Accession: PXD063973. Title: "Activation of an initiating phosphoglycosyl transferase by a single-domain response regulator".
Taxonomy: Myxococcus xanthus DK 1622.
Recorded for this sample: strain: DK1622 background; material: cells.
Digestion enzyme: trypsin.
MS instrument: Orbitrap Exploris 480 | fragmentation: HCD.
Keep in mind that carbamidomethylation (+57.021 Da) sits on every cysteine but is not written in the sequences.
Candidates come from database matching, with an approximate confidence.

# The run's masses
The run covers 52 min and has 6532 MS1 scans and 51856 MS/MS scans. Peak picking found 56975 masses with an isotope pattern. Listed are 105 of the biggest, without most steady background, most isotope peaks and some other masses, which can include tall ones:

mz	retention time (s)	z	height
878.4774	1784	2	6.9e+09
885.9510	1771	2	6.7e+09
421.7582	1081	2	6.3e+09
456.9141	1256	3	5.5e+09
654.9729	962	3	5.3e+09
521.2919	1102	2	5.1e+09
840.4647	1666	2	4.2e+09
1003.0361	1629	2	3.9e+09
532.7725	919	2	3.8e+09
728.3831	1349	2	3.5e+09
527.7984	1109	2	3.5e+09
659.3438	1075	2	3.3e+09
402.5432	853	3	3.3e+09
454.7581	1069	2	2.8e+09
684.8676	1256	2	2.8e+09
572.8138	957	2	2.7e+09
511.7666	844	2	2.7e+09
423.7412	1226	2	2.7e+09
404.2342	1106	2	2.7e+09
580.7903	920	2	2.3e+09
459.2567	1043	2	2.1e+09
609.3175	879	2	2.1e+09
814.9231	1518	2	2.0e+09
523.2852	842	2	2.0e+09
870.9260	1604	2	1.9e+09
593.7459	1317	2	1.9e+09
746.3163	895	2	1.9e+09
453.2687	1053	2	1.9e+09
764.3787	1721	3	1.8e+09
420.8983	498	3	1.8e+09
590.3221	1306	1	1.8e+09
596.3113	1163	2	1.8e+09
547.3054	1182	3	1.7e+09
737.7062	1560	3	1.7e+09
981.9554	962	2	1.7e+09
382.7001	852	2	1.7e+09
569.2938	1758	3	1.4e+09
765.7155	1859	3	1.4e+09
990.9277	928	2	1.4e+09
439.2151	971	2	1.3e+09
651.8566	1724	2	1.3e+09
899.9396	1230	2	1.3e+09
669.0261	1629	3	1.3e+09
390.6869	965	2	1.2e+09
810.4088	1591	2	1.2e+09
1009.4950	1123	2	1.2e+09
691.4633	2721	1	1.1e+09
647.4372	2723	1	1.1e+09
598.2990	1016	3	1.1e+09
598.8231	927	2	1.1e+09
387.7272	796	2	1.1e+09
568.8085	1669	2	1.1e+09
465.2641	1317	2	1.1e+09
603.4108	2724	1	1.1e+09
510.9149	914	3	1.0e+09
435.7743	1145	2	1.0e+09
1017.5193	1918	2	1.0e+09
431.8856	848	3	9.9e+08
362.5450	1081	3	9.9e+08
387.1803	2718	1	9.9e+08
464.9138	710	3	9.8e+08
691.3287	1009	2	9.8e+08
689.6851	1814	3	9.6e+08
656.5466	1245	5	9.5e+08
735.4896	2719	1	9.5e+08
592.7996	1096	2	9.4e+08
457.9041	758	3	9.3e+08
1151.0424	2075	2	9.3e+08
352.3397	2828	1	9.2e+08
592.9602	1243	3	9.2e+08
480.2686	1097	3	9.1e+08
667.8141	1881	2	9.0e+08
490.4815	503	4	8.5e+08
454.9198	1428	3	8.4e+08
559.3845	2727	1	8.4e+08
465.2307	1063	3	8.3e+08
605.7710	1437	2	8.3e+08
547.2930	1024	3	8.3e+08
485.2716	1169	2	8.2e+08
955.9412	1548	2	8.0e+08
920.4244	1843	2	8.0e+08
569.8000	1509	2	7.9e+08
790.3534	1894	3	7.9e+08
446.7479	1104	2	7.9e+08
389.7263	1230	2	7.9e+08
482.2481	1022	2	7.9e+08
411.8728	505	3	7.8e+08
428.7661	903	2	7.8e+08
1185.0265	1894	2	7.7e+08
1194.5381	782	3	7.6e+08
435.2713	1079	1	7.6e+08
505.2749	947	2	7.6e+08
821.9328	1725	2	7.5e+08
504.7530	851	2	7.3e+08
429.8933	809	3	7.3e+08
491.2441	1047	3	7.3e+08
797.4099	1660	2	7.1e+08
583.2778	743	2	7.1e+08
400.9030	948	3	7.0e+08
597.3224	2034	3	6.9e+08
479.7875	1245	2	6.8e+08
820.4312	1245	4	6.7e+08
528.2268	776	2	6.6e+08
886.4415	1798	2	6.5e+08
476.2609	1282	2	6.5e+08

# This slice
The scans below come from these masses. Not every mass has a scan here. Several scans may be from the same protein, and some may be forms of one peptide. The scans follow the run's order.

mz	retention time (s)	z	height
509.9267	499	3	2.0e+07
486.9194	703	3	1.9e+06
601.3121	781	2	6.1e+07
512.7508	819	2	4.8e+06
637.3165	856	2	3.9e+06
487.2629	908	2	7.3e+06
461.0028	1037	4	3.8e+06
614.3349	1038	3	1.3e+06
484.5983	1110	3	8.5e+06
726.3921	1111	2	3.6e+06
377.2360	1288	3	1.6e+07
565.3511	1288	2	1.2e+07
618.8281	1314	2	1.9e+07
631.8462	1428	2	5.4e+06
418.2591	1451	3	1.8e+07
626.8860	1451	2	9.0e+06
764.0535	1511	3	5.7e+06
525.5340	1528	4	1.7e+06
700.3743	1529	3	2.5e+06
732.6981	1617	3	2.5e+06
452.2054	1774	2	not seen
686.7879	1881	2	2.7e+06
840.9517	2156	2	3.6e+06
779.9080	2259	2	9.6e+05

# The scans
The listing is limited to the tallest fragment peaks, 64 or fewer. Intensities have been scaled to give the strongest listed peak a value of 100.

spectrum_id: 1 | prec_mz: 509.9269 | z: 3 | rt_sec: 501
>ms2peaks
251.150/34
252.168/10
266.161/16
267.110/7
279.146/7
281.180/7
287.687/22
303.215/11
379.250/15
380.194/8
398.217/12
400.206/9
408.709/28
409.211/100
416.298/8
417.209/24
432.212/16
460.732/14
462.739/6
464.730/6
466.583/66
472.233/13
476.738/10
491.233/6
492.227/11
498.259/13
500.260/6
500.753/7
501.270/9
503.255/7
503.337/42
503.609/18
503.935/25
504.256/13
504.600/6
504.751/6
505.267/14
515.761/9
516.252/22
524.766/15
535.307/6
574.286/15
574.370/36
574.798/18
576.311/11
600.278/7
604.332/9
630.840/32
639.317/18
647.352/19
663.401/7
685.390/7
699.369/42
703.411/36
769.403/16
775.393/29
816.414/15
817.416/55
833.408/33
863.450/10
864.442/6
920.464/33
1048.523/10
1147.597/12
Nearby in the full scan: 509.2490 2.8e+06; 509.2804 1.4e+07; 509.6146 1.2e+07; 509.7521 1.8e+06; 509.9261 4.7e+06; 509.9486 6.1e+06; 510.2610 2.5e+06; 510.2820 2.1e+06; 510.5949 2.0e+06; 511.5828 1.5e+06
Matches:
* IHTTYHQAATATGR (confidence 0.90)
Protein: DNA polymerase I (polA, Q1D7R1)
Assignments:
ion	m/z
b2	251.150
b7-18(2+)	432.212
y13(3+)	472.233
b8(2+)	476.738
b9-18(2+)	503.255
parent-17(3+)	504.256
y5	505.267
y6	576.311
y12(2+)	639.317
y7	647.352
y8	775.393
Probable co-eluting peptide: KHIVQGCEASLKR, charge 3, m/z 509.28; its peaks: b2 266.161, y2 303.215, y3 416.298, y5 574.370, y6 703.411, y8 920.464, y9 1048.523, y10 1147.597

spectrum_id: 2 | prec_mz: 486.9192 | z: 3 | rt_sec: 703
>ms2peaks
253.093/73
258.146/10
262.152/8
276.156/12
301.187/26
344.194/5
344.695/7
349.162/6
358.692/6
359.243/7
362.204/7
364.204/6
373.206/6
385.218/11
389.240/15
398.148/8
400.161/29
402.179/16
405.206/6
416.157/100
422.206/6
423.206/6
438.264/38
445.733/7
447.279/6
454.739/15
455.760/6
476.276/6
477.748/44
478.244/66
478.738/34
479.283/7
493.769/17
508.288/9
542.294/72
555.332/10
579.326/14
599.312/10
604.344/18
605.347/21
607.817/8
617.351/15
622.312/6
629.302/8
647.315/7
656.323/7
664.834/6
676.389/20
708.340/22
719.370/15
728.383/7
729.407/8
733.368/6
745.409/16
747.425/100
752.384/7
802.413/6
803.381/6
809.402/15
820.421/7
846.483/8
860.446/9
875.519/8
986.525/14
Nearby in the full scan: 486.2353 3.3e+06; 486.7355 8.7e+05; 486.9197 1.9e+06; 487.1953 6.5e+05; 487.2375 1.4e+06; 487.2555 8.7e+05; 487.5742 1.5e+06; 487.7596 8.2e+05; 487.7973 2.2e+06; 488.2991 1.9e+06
Matches:
* GKTGPSADQEVLEK (confidence 0.90)
Protein: DNA polymerase I (polA, Q1D7R1)
Assignments:
ion	m/z
y2-18	258.146
y2	276.156
b4	344.194
b8-17(2+)	349.162
y6-18(2+)	364.204
y6(2+)	373.206
y3	389.240
y7-17(2+)	422.206
b7	599.312
y5	617.351
y6-17	728.383
y6	745.409
y7	860.446

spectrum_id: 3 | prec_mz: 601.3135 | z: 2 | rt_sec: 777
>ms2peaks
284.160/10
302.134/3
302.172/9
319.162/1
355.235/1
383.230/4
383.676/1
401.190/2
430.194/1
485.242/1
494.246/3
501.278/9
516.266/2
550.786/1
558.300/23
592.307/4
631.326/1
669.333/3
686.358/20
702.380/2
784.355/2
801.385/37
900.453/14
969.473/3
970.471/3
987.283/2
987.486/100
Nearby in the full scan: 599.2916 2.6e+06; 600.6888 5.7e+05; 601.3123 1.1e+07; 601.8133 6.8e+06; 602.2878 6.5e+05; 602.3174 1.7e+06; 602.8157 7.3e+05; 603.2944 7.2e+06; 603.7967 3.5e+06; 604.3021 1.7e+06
Matches:
* TISVDQGPTQR (confidence 0.99)
Protein: Large ribosomal subunit protein uL22 (rplV, Q1D770)
Assignments:
ion	m/z
b3-18	284.160
internal SVD	302.134
b3	302.172
b4-18	383.230
internal SVDQ	430.194
y9-18(2+)	485.242
y9(2+)	494.246
y4	501.278
b5	516.266
y10(2+)	550.786
y5	558.300
parent-18(2+)	592.307
y6-17	669.333
y6	686.358
y7-17	784.355
y7	801.385
y8	900.453
y9-18	969.473
y9-18 iso1	970.471
y9	987.486

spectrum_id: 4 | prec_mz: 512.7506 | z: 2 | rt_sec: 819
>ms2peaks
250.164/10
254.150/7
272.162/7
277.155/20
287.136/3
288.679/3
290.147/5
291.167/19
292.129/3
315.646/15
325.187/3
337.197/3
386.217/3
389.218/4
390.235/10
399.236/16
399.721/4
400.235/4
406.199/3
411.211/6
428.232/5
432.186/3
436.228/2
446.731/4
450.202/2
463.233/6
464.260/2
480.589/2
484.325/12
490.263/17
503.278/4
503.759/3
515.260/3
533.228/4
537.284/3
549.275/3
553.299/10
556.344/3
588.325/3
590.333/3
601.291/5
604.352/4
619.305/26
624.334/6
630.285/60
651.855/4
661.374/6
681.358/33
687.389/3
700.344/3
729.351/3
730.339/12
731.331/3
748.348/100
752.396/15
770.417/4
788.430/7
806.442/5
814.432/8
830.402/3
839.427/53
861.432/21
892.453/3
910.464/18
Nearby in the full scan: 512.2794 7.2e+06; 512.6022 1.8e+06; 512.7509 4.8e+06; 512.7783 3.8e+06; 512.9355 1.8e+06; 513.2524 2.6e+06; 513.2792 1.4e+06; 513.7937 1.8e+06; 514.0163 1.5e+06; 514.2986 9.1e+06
Matches:
* YLEETVDR (confidence 0.99)
Protein: DNA polymerase I (polA, Q1D7R1)
Assignments:
ion	m/z
b2	277.155
y2	290.147
y3	389.218
b3	406.199
y4	490.263
y5-18	601.291
y5	619.305
y6-18	730.339
y6	748.348
y7	861.432
Probable co-eluting peptide: LASAGAYVSGK, charge 2, m/z 512.28; its peaks: b3 272.162, y3 291.167, y4 390.235, y5 553.299, y6 624.334, y7 681.358, y8 752.396, y9 839.427, y10 910.464

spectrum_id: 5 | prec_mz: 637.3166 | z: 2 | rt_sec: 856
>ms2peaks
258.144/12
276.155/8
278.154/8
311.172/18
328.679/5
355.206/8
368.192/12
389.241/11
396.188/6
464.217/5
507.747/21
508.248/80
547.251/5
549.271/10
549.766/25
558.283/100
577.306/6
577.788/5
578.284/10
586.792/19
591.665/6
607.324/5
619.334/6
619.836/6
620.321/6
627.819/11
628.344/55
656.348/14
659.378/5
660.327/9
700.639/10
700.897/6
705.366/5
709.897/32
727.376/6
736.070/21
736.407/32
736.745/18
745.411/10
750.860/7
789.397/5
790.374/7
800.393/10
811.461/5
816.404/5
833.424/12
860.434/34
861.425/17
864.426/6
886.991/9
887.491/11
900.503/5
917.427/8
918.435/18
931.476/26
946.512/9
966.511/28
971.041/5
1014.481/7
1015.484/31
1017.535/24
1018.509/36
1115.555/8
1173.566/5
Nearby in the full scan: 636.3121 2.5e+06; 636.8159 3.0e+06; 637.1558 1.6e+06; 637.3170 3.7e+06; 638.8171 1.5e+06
Relative to scan 2, this peptide measures about 185.12 Da lighter. Recurring here: scan 2's y2, y3, y6 and y7.
Matches:
* TGPSADQEVLEK (confidence 0.99)
Protein: DNA polymerase I (polA, Q1D7R1)
Assignments:
ion	m/z
y2-18	258.144
y2	276.155
y3	389.241
b5-18	396.188
y10-18(2+)	549.271
y10-17(2+)	549.766
y10(2+)	558.283
y11-18(2+)	577.788
y11-17(2+)	578.284
y11(2+)	586.792
y6	745.411
y7	860.434
y8	931.476
y9	1018.509
y10	1115.555
Probable co-eluting peptide: VGTPGAELQEDR, charge 2, m/z 636.31; its peaks: y4 547.251, y5 660.327, y8 917.427, y9 1014.481

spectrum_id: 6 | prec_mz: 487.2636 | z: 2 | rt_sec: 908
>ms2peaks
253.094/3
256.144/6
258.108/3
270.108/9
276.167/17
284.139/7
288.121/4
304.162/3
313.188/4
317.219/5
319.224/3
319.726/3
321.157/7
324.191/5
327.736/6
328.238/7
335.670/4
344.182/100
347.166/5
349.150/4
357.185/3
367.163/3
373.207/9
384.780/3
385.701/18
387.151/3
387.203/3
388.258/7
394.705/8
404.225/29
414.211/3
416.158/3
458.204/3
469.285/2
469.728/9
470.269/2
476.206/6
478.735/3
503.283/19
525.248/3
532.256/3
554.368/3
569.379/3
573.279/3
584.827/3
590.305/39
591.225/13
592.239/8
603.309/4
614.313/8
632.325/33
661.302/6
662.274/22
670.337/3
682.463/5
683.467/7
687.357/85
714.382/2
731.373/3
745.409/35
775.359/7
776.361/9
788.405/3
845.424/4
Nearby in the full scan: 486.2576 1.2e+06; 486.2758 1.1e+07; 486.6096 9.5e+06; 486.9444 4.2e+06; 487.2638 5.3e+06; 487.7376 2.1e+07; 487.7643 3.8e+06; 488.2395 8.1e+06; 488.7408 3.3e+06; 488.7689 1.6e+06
Matches:
* EVLEDAAVK (confidence 0.99)
Protein: DNA polymerase I (polA, Q1D7R1)
Assignments:
ion	m/z
y3	317.219
b3-18	324.191
y7(2+)	373.207
y4	388.258
y5	503.283
y6-18	614.313
y6	632.325
y7	745.409

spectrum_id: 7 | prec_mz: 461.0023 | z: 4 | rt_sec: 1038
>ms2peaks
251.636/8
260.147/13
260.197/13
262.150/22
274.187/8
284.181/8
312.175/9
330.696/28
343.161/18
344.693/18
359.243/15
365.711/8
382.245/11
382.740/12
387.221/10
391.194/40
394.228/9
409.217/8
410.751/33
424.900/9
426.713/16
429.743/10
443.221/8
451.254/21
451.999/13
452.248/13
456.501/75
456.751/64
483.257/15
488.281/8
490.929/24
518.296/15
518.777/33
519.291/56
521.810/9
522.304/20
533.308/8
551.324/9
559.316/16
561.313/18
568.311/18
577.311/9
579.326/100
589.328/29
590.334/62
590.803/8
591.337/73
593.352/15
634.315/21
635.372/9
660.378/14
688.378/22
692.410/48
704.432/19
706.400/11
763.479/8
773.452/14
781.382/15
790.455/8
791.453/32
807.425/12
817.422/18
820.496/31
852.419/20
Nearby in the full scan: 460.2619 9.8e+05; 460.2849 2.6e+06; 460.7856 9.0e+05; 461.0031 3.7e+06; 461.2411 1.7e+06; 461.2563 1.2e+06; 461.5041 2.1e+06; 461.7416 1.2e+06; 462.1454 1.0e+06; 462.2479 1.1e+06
Matches:
* ELKPTHVALAFDKESR (confidence 0.99)
Protein: DNA polymerase I (polA, Q1D7R1)
Assignments:
ion	m/z
y4-17(2+)	251.636
y4(2+)	260.147
y2	262.150
b6-18(2+)	344.693
y3	391.194
b7-18(2+)	394.228
internal THVA	409.217
y11(3+)	424.900
y7(2+)	426.713
b8-18(2+)	429.743
b4-17	451.254
parent-18(4+)	456.501
parent-17(4+)	456.751
y8(2+)	483.257
y13(3+)	490.929
y9(2+)	518.777
y4	519.291
b10-18(2+)	521.810
b10-17(2+)	522.304
b5-18	551.324
y10(2+)	568.311
y5	634.315
b6-18	688.378
b6	706.400
y6	781.382
y7	852.419

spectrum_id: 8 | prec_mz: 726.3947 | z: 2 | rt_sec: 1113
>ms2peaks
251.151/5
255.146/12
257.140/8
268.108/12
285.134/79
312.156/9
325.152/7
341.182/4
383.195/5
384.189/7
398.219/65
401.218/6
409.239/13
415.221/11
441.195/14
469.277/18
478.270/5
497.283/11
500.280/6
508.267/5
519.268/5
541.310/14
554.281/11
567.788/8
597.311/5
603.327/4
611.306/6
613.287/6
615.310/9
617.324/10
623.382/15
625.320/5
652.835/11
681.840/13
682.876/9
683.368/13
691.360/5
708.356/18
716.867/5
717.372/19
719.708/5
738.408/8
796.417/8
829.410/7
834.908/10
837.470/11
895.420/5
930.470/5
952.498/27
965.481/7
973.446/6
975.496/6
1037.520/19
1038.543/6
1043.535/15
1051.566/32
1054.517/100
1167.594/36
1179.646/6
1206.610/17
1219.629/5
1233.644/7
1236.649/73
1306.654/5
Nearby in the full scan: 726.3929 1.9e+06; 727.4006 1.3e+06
Matches:
* SKGQVDVDTLYVK (confidence 0.90)
Protein: Large ribosomal subunit protein uL22 (rplV, Q1D770)
Assignments:
ion	m/z
b3-18	255.146
b4-17	384.189
b4	401.218
y3	409.239
b5	500.280
b6	615.310
y5	623.382
y12(2+)	682.876
parent-18(2+)	717.372
y6	738.408
b8	829.410
y7	837.470
b9	930.470
y8	952.498
b10	1043.535
y9	1051.566
y10	1179.646
b11	1206.610
y11-17	1219.629
y11	1236.649

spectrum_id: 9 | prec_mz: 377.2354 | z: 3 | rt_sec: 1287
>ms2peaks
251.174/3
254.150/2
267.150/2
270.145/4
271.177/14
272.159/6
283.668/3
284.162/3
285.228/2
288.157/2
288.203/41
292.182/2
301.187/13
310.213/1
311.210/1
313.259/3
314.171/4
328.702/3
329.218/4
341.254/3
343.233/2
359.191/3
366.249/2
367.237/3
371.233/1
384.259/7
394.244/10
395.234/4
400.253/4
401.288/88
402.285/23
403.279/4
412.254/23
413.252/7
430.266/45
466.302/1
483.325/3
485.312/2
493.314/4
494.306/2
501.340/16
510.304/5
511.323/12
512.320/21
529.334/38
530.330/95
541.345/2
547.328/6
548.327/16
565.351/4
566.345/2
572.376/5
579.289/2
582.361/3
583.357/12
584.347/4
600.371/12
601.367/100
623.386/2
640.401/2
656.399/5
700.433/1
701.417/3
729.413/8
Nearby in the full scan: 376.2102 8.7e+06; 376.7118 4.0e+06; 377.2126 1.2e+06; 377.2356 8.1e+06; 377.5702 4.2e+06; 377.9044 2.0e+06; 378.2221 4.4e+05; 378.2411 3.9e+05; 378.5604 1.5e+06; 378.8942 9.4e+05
Matches:
* KISTVAELIR (confidence 0.99)
Protein: Large ribosomal subunit protein uL22 (rplV, Q1D770)
Assignments:
ion	m/z
internal TVA-18	254.150
internal STV-18	270.145
y2-17	271.177
internal TVA	272.159
internal STV	288.157
y2	288.203
y5-18(2+)	292.182
y5(2+)	301.187
b3-18	311.210
internal AEL	314.171
b3	329.218
internal STVA	359.191
parent-18(3+)	371.233
y3-17	384.259
y3	401.288
b4-18	412.254
b4	430.266
a5	501.340
b5-18	511.323
y4-18	512.320
b5	529.334
y4	530.330
parent(2+)	565.351
a6	572.376
b6-18	582.361
y5-18	583.357
b6	600.371
y5	601.367
y6	700.433
a7	701.417
b7	729.413

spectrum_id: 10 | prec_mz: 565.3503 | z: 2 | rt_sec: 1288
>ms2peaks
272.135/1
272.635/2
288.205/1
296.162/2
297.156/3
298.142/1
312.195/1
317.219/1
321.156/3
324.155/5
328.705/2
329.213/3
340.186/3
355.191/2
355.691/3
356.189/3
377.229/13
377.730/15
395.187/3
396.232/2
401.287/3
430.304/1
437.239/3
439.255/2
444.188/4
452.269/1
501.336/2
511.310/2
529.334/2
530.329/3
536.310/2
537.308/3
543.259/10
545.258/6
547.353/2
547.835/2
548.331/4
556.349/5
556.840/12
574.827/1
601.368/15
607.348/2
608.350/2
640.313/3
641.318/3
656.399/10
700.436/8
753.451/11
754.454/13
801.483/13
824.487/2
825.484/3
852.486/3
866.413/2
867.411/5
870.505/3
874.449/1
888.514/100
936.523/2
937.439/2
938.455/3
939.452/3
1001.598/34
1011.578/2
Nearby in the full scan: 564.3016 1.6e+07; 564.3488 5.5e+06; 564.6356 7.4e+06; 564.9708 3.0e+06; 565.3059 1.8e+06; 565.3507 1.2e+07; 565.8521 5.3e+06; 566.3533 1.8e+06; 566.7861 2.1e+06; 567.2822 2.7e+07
The same neutral mass as scan 9, at another charge and at about the same time. The peaks in common include scan 9's b5, y2, y3, y4, y5 and y6.
Matches:
* KISTVAELIR (confidence 0.99)
Protein: Large ribosomal subunit protein uL22 (rplV, Q1D770)
Assignments:
ion	m/z
y2	288.205
b3-17	312.195
y3	401.287
a5	501.336
b5	529.334
y4	530.329
parent-18(2+)	556.349
parent-17(2+)	556.840
y5	601.368
y6	700.436
y7	801.483
b8-18	824.487
y8-18	870.505
y8	888.514
y9	1001.598
Probable co-eluting peptide: VPAQM[Oxidation]PPEAPPELVAK, charge 3, m/z 563.97; its peaks: y3 317.219, y4 430.304, b5 543.259, b6 640.313, y6 656.399, y7 753.451, b8 866.413, b9 937.439

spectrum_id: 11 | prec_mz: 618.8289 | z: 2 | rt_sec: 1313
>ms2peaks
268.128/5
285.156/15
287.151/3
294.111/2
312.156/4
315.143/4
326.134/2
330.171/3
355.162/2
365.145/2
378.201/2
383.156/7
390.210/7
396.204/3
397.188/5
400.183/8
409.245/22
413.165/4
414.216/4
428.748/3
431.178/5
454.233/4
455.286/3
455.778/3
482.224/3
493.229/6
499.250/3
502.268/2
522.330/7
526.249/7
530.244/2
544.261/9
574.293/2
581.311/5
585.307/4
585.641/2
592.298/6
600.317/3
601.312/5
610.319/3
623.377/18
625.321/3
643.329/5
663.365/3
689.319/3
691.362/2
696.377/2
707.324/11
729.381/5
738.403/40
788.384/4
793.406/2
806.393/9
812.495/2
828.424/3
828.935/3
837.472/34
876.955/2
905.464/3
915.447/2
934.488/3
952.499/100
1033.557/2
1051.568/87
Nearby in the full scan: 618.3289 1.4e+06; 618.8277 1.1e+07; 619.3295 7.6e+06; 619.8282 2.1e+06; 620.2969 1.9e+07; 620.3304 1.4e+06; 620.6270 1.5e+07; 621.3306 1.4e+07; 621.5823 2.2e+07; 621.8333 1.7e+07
Relative to scan 8, the neutral mass is about 215.13 Da lighter. The peaks in common include scan 8's y3, y5, y6, y7, y8 and y9. Moved by the same mass: scan 8's b5 to 285.156 (b3 here), b6 to 400.183 (b4 here).
Matches:
* GQVDVDTLYVK (confidence 0.99)
Protein: Large ribosomal subunit protein uL22 (rplV, Q1D770)
Assignments:
ion	m/z
b3-17	268.128
b3	285.156
internal TLY	378.201
b4-17	383.156
b4	400.183
y3	409.245
internal DVDT	431.178
b5-17	482.224
internal DTLY	493.229
b5	499.250
y4	522.330
y10-18(2+)	581.311
parent-17(2+)	610.319
y5	623.377
y6	738.403
y7	837.472
y8-18	934.488
y8	952.499
y9-18	1033.557
y9	1051.568

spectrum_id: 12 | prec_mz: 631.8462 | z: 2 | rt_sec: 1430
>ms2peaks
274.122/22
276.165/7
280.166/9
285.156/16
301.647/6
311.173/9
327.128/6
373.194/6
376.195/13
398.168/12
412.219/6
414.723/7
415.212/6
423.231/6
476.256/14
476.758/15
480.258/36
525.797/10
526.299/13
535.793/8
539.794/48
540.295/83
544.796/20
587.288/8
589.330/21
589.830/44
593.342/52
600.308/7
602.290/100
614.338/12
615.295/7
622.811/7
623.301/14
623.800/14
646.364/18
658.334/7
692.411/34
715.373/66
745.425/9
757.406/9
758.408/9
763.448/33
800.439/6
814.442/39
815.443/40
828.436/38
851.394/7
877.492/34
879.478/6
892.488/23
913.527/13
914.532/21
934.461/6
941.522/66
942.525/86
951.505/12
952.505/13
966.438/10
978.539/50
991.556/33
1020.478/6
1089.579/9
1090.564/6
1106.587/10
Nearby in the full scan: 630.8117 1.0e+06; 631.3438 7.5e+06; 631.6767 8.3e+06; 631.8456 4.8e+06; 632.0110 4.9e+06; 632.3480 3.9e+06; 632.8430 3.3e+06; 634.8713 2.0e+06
Matches:
* GVQTNAVLGFTR (confidence 0.99)
Protein: DNA polymerase I (polA, Q1D7R1)
Assignments:
ion	m/z
y2	276.165
b3	285.156
y3	423.231
y4	480.258
y10-18(2+)	544.796
y5	593.342
y6	692.411
y7	763.448
y8	877.492
y9	978.539
y10-17	1089.579
Probable co-eluting peptide: AFRPDAVAIHVLPESGGR, charge 3, m/z 631.34; its peaks: y4 376.195, y6 602.290, b6 658.334, y7 715.373, b7 757.406, y8 814.442, b8 828.436, b9 941.522, y9 951.505

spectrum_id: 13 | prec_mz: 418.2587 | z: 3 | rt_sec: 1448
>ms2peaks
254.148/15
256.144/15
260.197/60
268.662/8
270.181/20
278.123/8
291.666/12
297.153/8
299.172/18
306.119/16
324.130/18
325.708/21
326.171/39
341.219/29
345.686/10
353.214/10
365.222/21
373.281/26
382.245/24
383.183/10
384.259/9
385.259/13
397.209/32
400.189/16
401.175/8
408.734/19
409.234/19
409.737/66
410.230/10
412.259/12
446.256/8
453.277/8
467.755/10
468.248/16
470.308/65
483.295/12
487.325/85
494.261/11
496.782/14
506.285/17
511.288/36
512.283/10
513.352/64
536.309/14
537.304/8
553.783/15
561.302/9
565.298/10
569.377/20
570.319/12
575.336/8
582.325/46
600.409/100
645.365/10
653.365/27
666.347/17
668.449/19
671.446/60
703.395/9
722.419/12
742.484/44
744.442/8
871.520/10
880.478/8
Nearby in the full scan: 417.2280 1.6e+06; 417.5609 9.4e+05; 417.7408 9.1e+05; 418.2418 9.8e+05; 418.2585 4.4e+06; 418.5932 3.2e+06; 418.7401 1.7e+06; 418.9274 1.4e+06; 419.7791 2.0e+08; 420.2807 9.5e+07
Matches:
* GKPVEAALNILK (confidence 0.99)
Protein: Large ribosomal subunit protein uL22 (rplV, Q1D770)
Assignments:
ion	m/z
b5(2+)	256.144
y2	260.197
b6(2+)	291.666
internal ALN	299.172
internal PVE	326.171
internal LNI	341.219
b4-17	365.222
y3	373.281
b4	382.245
internal PVEA	397.209
parent-18(3+)	412.259
internal PVEAA	468.248
a5	483.295
y4	487.325
b5-17	494.261
b5	511.288
b6-17	565.298
b6	582.325
y5	600.409
b7	653.365
y6	671.446
y7	742.484
y8	871.520

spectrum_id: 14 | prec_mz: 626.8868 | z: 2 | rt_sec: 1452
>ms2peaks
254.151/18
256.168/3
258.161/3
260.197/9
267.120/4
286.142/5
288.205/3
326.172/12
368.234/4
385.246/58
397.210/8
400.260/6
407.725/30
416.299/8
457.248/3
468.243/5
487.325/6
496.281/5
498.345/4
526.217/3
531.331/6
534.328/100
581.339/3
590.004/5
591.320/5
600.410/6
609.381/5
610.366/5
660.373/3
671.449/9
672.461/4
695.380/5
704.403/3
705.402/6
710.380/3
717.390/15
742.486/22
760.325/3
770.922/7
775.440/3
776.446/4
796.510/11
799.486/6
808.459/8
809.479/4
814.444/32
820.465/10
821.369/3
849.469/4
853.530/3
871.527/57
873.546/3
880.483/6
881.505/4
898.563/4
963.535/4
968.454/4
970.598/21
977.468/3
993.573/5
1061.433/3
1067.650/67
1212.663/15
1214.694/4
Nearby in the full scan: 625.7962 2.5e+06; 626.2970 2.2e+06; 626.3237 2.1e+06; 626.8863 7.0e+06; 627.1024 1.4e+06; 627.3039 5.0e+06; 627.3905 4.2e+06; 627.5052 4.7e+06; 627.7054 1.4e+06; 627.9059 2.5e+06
Same neutral mass as scan 13, in a different charge state and at about the same time. Recurring here: scan 13's y2, y4, y5, y6, y7 and y8.
Matches:
* GKPVEAALNILK (confidence 0.99)
Protein: Large ribosomal subunit protein uL22 (rplV, Q1D770)
Assignments:
ion	m/z
internal AAL	256.168
y2	260.197
internal PVE	326.172
internal PVEA	397.210
internal PVEAA	468.243
y4	487.325
y10(2+)	534.328
y5	600.410
y6	671.449
y7	742.486
y8	871.527
b9	880.483
y9	970.598
b10	993.573
y10	1067.650
Probable co-eluting peptide: AYMEGAHYANGEFIQVHPTSIPGEDKLR, charge 5, m/z 626.91; its peaks: y2 288.205, y3 416.299, y5 660.373, y6 717.390, y7 814.444, y11 1212.663

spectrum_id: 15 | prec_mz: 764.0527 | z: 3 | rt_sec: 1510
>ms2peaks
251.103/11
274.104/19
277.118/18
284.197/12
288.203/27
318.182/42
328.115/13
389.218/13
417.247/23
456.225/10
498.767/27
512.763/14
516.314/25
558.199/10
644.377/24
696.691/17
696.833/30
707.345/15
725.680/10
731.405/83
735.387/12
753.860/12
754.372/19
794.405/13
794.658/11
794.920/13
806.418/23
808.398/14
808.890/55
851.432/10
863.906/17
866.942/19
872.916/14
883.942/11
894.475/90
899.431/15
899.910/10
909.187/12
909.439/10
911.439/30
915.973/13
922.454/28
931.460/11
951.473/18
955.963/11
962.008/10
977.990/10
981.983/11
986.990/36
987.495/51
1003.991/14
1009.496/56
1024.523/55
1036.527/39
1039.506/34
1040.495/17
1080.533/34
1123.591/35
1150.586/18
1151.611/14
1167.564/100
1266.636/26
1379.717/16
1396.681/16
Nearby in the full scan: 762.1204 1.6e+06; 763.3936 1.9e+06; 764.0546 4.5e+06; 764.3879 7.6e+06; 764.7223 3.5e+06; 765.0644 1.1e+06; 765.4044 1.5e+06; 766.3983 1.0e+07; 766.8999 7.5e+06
Matches:
* AFVAAEGHQLVSADYSQVELR (confidence 0.99)
Protein: DNA polymerase I (polA, Q1D7R1)
Assignments:
ion	m/z
internal YS	251.103
internal SAD	274.104
y2	288.203
b3	318.182
b4	389.218
y3	417.247
b9(2+)	456.225
b10(2+)	512.763
y4	516.314
y5	644.377
y6	731.405
y15(2+)	851.432
y7	894.475
b9	911.439
y17(2+)	951.473
y18-18(2+)	977.990
y18(2+)	986.990
y18(2+) iso1	987.495
y8	1009.496
b10	1024.523
y19(2+)	1036.527
y9	1080.533
b11	1123.591
y10	1167.564
y11	1266.636
y12	1379.717
b14	1396.681

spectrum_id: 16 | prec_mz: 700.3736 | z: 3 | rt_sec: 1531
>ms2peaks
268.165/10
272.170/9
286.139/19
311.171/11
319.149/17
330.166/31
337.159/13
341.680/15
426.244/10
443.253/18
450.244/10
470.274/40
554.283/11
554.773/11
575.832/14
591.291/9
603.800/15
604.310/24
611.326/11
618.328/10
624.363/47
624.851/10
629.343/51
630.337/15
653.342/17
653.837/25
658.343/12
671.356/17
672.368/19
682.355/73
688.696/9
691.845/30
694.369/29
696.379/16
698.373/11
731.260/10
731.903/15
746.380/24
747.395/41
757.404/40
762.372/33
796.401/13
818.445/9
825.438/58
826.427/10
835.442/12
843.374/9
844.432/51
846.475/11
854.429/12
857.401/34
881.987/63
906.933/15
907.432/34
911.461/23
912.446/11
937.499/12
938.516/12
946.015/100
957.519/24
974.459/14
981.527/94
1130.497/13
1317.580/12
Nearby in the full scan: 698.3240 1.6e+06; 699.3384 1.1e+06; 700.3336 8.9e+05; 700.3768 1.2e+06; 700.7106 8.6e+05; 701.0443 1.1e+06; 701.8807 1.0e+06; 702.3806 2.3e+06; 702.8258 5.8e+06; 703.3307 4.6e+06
Matches:
* HAQLGVTQVRPEAFTAAFR (confidence 0.98)
Protein: DNA polymerase I (polA, Q1D7R1)
Assignments:
ion	m/z
b3-18	319.149
b3	337.159
b4	450.244
b13(2+)	694.369
y13(2+)	747.395
b15(2+)	818.445
y15(2+)	825.438
b8	835.442
y16(2+)	881.987
y8	912.446
y17-17(2+)	937.499
y17(2+)	946.015
y18(2+)	981.527

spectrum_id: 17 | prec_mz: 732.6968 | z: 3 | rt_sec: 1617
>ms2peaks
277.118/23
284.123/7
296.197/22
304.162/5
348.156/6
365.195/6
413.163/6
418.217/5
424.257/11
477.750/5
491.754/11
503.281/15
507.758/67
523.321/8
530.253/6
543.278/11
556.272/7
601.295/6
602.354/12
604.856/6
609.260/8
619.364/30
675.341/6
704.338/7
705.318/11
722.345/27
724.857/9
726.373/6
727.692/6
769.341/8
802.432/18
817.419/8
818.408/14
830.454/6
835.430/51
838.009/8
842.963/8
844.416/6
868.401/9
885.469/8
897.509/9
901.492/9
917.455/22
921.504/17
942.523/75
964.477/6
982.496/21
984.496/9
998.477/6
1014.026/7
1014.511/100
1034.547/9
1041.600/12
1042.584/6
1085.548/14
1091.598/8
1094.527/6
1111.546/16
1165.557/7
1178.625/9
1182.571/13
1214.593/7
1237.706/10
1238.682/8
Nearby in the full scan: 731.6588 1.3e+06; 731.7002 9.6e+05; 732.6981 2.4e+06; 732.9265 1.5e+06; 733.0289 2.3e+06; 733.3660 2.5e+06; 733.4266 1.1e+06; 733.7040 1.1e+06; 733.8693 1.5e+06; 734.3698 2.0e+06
Matches:
* QVHDELLFEAPDAEVEQVK (confidence 0.99)
Protein: DNA polymerase I (polA, Q1D7R1)
Assignments:
ion	m/z
internal FE	277.118
internal APD	284.123
internal FEA	348.156
b3	365.195
b7(2+)	418.217
b8(2+)	491.754
y4	503.281
y9(2+)	507.758
y10(2+)	543.278
b9(2+)	556.272
y5	602.354
b5	609.260
b6-18	704.338
b6-17	705.318
b6	722.345
y7	802.432
b7-18	817.419
b7-17	818.408
b7	835.430
y8	917.455
b8-18	964.477
b8	982.496
y9	1014.511
y10	1085.548
b9-17	1094.527
b9	1111.546
b10-17	1165.557
b10	1182.571
y11	1214.593

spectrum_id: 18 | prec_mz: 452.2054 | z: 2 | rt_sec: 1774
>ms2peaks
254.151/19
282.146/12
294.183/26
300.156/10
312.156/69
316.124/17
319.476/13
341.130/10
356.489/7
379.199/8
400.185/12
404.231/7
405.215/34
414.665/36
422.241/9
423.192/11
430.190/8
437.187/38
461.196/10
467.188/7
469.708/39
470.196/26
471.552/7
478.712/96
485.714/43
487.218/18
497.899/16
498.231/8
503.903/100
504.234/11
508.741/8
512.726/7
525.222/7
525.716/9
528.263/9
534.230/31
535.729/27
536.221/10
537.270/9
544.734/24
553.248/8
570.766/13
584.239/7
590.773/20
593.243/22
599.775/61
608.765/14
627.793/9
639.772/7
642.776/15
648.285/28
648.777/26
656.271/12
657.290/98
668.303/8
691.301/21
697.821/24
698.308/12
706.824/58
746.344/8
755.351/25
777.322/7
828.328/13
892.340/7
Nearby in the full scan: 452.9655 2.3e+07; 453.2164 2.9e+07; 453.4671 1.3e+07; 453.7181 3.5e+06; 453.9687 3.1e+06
Matches: unassigned

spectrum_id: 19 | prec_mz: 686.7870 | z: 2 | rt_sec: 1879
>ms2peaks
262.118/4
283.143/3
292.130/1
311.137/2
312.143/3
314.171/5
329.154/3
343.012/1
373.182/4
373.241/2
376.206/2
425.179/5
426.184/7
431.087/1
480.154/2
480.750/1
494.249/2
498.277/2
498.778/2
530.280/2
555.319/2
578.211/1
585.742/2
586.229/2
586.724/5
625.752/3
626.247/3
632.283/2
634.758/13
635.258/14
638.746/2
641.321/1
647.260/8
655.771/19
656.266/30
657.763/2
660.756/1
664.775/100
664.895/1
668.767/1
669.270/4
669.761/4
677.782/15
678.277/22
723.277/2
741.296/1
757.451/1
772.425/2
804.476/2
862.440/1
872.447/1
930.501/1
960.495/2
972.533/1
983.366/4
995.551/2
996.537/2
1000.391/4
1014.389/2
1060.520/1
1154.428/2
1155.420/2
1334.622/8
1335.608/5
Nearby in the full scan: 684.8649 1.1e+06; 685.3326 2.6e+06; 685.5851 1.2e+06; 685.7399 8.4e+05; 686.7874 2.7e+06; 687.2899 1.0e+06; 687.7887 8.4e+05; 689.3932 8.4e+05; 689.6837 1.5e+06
Matches: no confident match

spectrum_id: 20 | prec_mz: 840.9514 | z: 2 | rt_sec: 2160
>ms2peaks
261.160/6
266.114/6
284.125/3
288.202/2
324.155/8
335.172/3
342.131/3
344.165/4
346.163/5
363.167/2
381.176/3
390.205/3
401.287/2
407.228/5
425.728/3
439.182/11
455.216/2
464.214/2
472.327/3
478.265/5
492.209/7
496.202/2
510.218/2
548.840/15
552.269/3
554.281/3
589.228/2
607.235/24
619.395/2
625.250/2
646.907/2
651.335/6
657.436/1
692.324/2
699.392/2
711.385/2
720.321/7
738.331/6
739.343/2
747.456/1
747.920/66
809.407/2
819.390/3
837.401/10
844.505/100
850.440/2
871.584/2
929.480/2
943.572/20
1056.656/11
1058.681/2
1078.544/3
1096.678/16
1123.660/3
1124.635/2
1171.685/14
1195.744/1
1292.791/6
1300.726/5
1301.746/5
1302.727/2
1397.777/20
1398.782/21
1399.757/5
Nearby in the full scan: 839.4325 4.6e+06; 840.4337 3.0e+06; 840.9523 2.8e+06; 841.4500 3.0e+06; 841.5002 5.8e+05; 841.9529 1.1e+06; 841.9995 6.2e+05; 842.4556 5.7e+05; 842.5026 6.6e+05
Matches:
* EGPPEDLVPQFALIR (confidence 0.99)
Protein: DNA polymerase I (polA, Q1D7R1)
Assignments:
ion	m/z
b3-18	266.114
b3	284.125
y2	288.202
internal PPE	324.155
internal PED	342.131
b4-18	363.167
b4	381.176
y3	401.287
internal PPED	439.182
internal PEDL	455.216
y4	472.327
b5-18	492.209
b5	510.218
internal PPEDL	552.269
internal PEDLV	554.281
b6-18	607.235
y5	619.395
b6	625.250
internal PPEDLV	651.335
y12(2+)	699.392
b7-18	720.321
b7	738.331
y6	747.456
y13(2+)	747.920
a8	809.407
b8-18	819.390
b8	837.401
y7	844.505
y8	943.572
y9	1056.656
y10	1171.685
y11	1300.726
y12	1397.777
y12 iso1	1398.782

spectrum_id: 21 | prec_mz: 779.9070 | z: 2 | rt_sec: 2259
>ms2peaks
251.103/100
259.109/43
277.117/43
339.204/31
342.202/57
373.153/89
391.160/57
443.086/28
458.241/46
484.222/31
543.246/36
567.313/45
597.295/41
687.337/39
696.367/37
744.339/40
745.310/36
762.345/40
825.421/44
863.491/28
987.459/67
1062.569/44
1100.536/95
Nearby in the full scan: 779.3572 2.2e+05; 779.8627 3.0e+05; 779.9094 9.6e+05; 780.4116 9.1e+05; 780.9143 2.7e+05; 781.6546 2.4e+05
Matches:
* EFNIGSNPQLVEVL (confidence 0.80)
* something unlisted (confidence 0.20)
Protein: DNA polymerase I (polA, Q1D7R1), if the peptide is right
Assignments:
ion	m/z
b2-18	259.109
b2	277.117
internal PQL	339.204
y3-18	342.202
b3-18	373.153
b3	391.160
b5-18	543.246
internal PQLVE	567.313
b7-18	744.339
b7-17	745.310
b7	762.345
b9	987.459
b10	1100.536

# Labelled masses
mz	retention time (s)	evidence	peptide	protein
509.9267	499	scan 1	IHTTYHQAATATGR	polA
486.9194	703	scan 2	GKTGPSADQEVLEK	polA
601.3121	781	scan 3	TISVDQGPTQR	rplV
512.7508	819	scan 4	YLEETVDR	polA
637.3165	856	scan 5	TGPSADQEVLEK	polA
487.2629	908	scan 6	EVLEDAAVK	polA
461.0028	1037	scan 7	ELKPTHVALAFDKESR	polA
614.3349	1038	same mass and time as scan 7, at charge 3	ELKPTHVALAFDKESR	polA
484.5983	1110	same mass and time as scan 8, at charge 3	SKGQVDVDTLYVK	rplV
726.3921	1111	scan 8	SKGQVDVDTLYVK	rplV
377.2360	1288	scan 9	KISTVAELIR	rplV
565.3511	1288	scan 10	KISTVAELIR	rplV
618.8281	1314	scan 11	GQVDVDTLYVK	rplV
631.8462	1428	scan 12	GVQTNAVLGFTR	polA
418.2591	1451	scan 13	GKPVEAALNILK	rplV
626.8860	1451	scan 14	GKPVEAALNILK	rplV
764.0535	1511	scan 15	AFVAAEGHQLVSADYSQVELR	polA
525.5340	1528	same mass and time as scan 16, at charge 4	HAQLGVTQVRPEAFTAAFR	polA
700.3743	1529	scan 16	HAQLGVTQVRPEAFTAAFR	polA
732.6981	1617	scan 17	QVHDELLFEAPDAEVEQVK	polA
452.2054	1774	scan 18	not assigned	-
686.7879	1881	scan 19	not assigned	-
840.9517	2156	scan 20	EGPPEDLVPQFALIR	polA
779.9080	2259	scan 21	EFNIGSNPQLVEVL (uncertain)	polA, if the peptide is right

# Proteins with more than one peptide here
- Scans 1, 2, 4, 5, 6, 7, 12, 15, 16, 17 and 20: 11 peptides of DNA polymerase I (polA, Q1D7R1). These scans cover residues 37-48, 56-71, 86-100, 369-396, 584-597, 635-648, 672-692, 781-788 and 859-877 of its 908 residues. Scan 21 may belong here too.
- Scans 3, 8, 9, 10, 11, 13 and 14: 5 peptides of Large ribosomal subunit protein uL22 (rplV, Q1D770). These scans cover residues 16-37 and 62-85 of its 114 residues.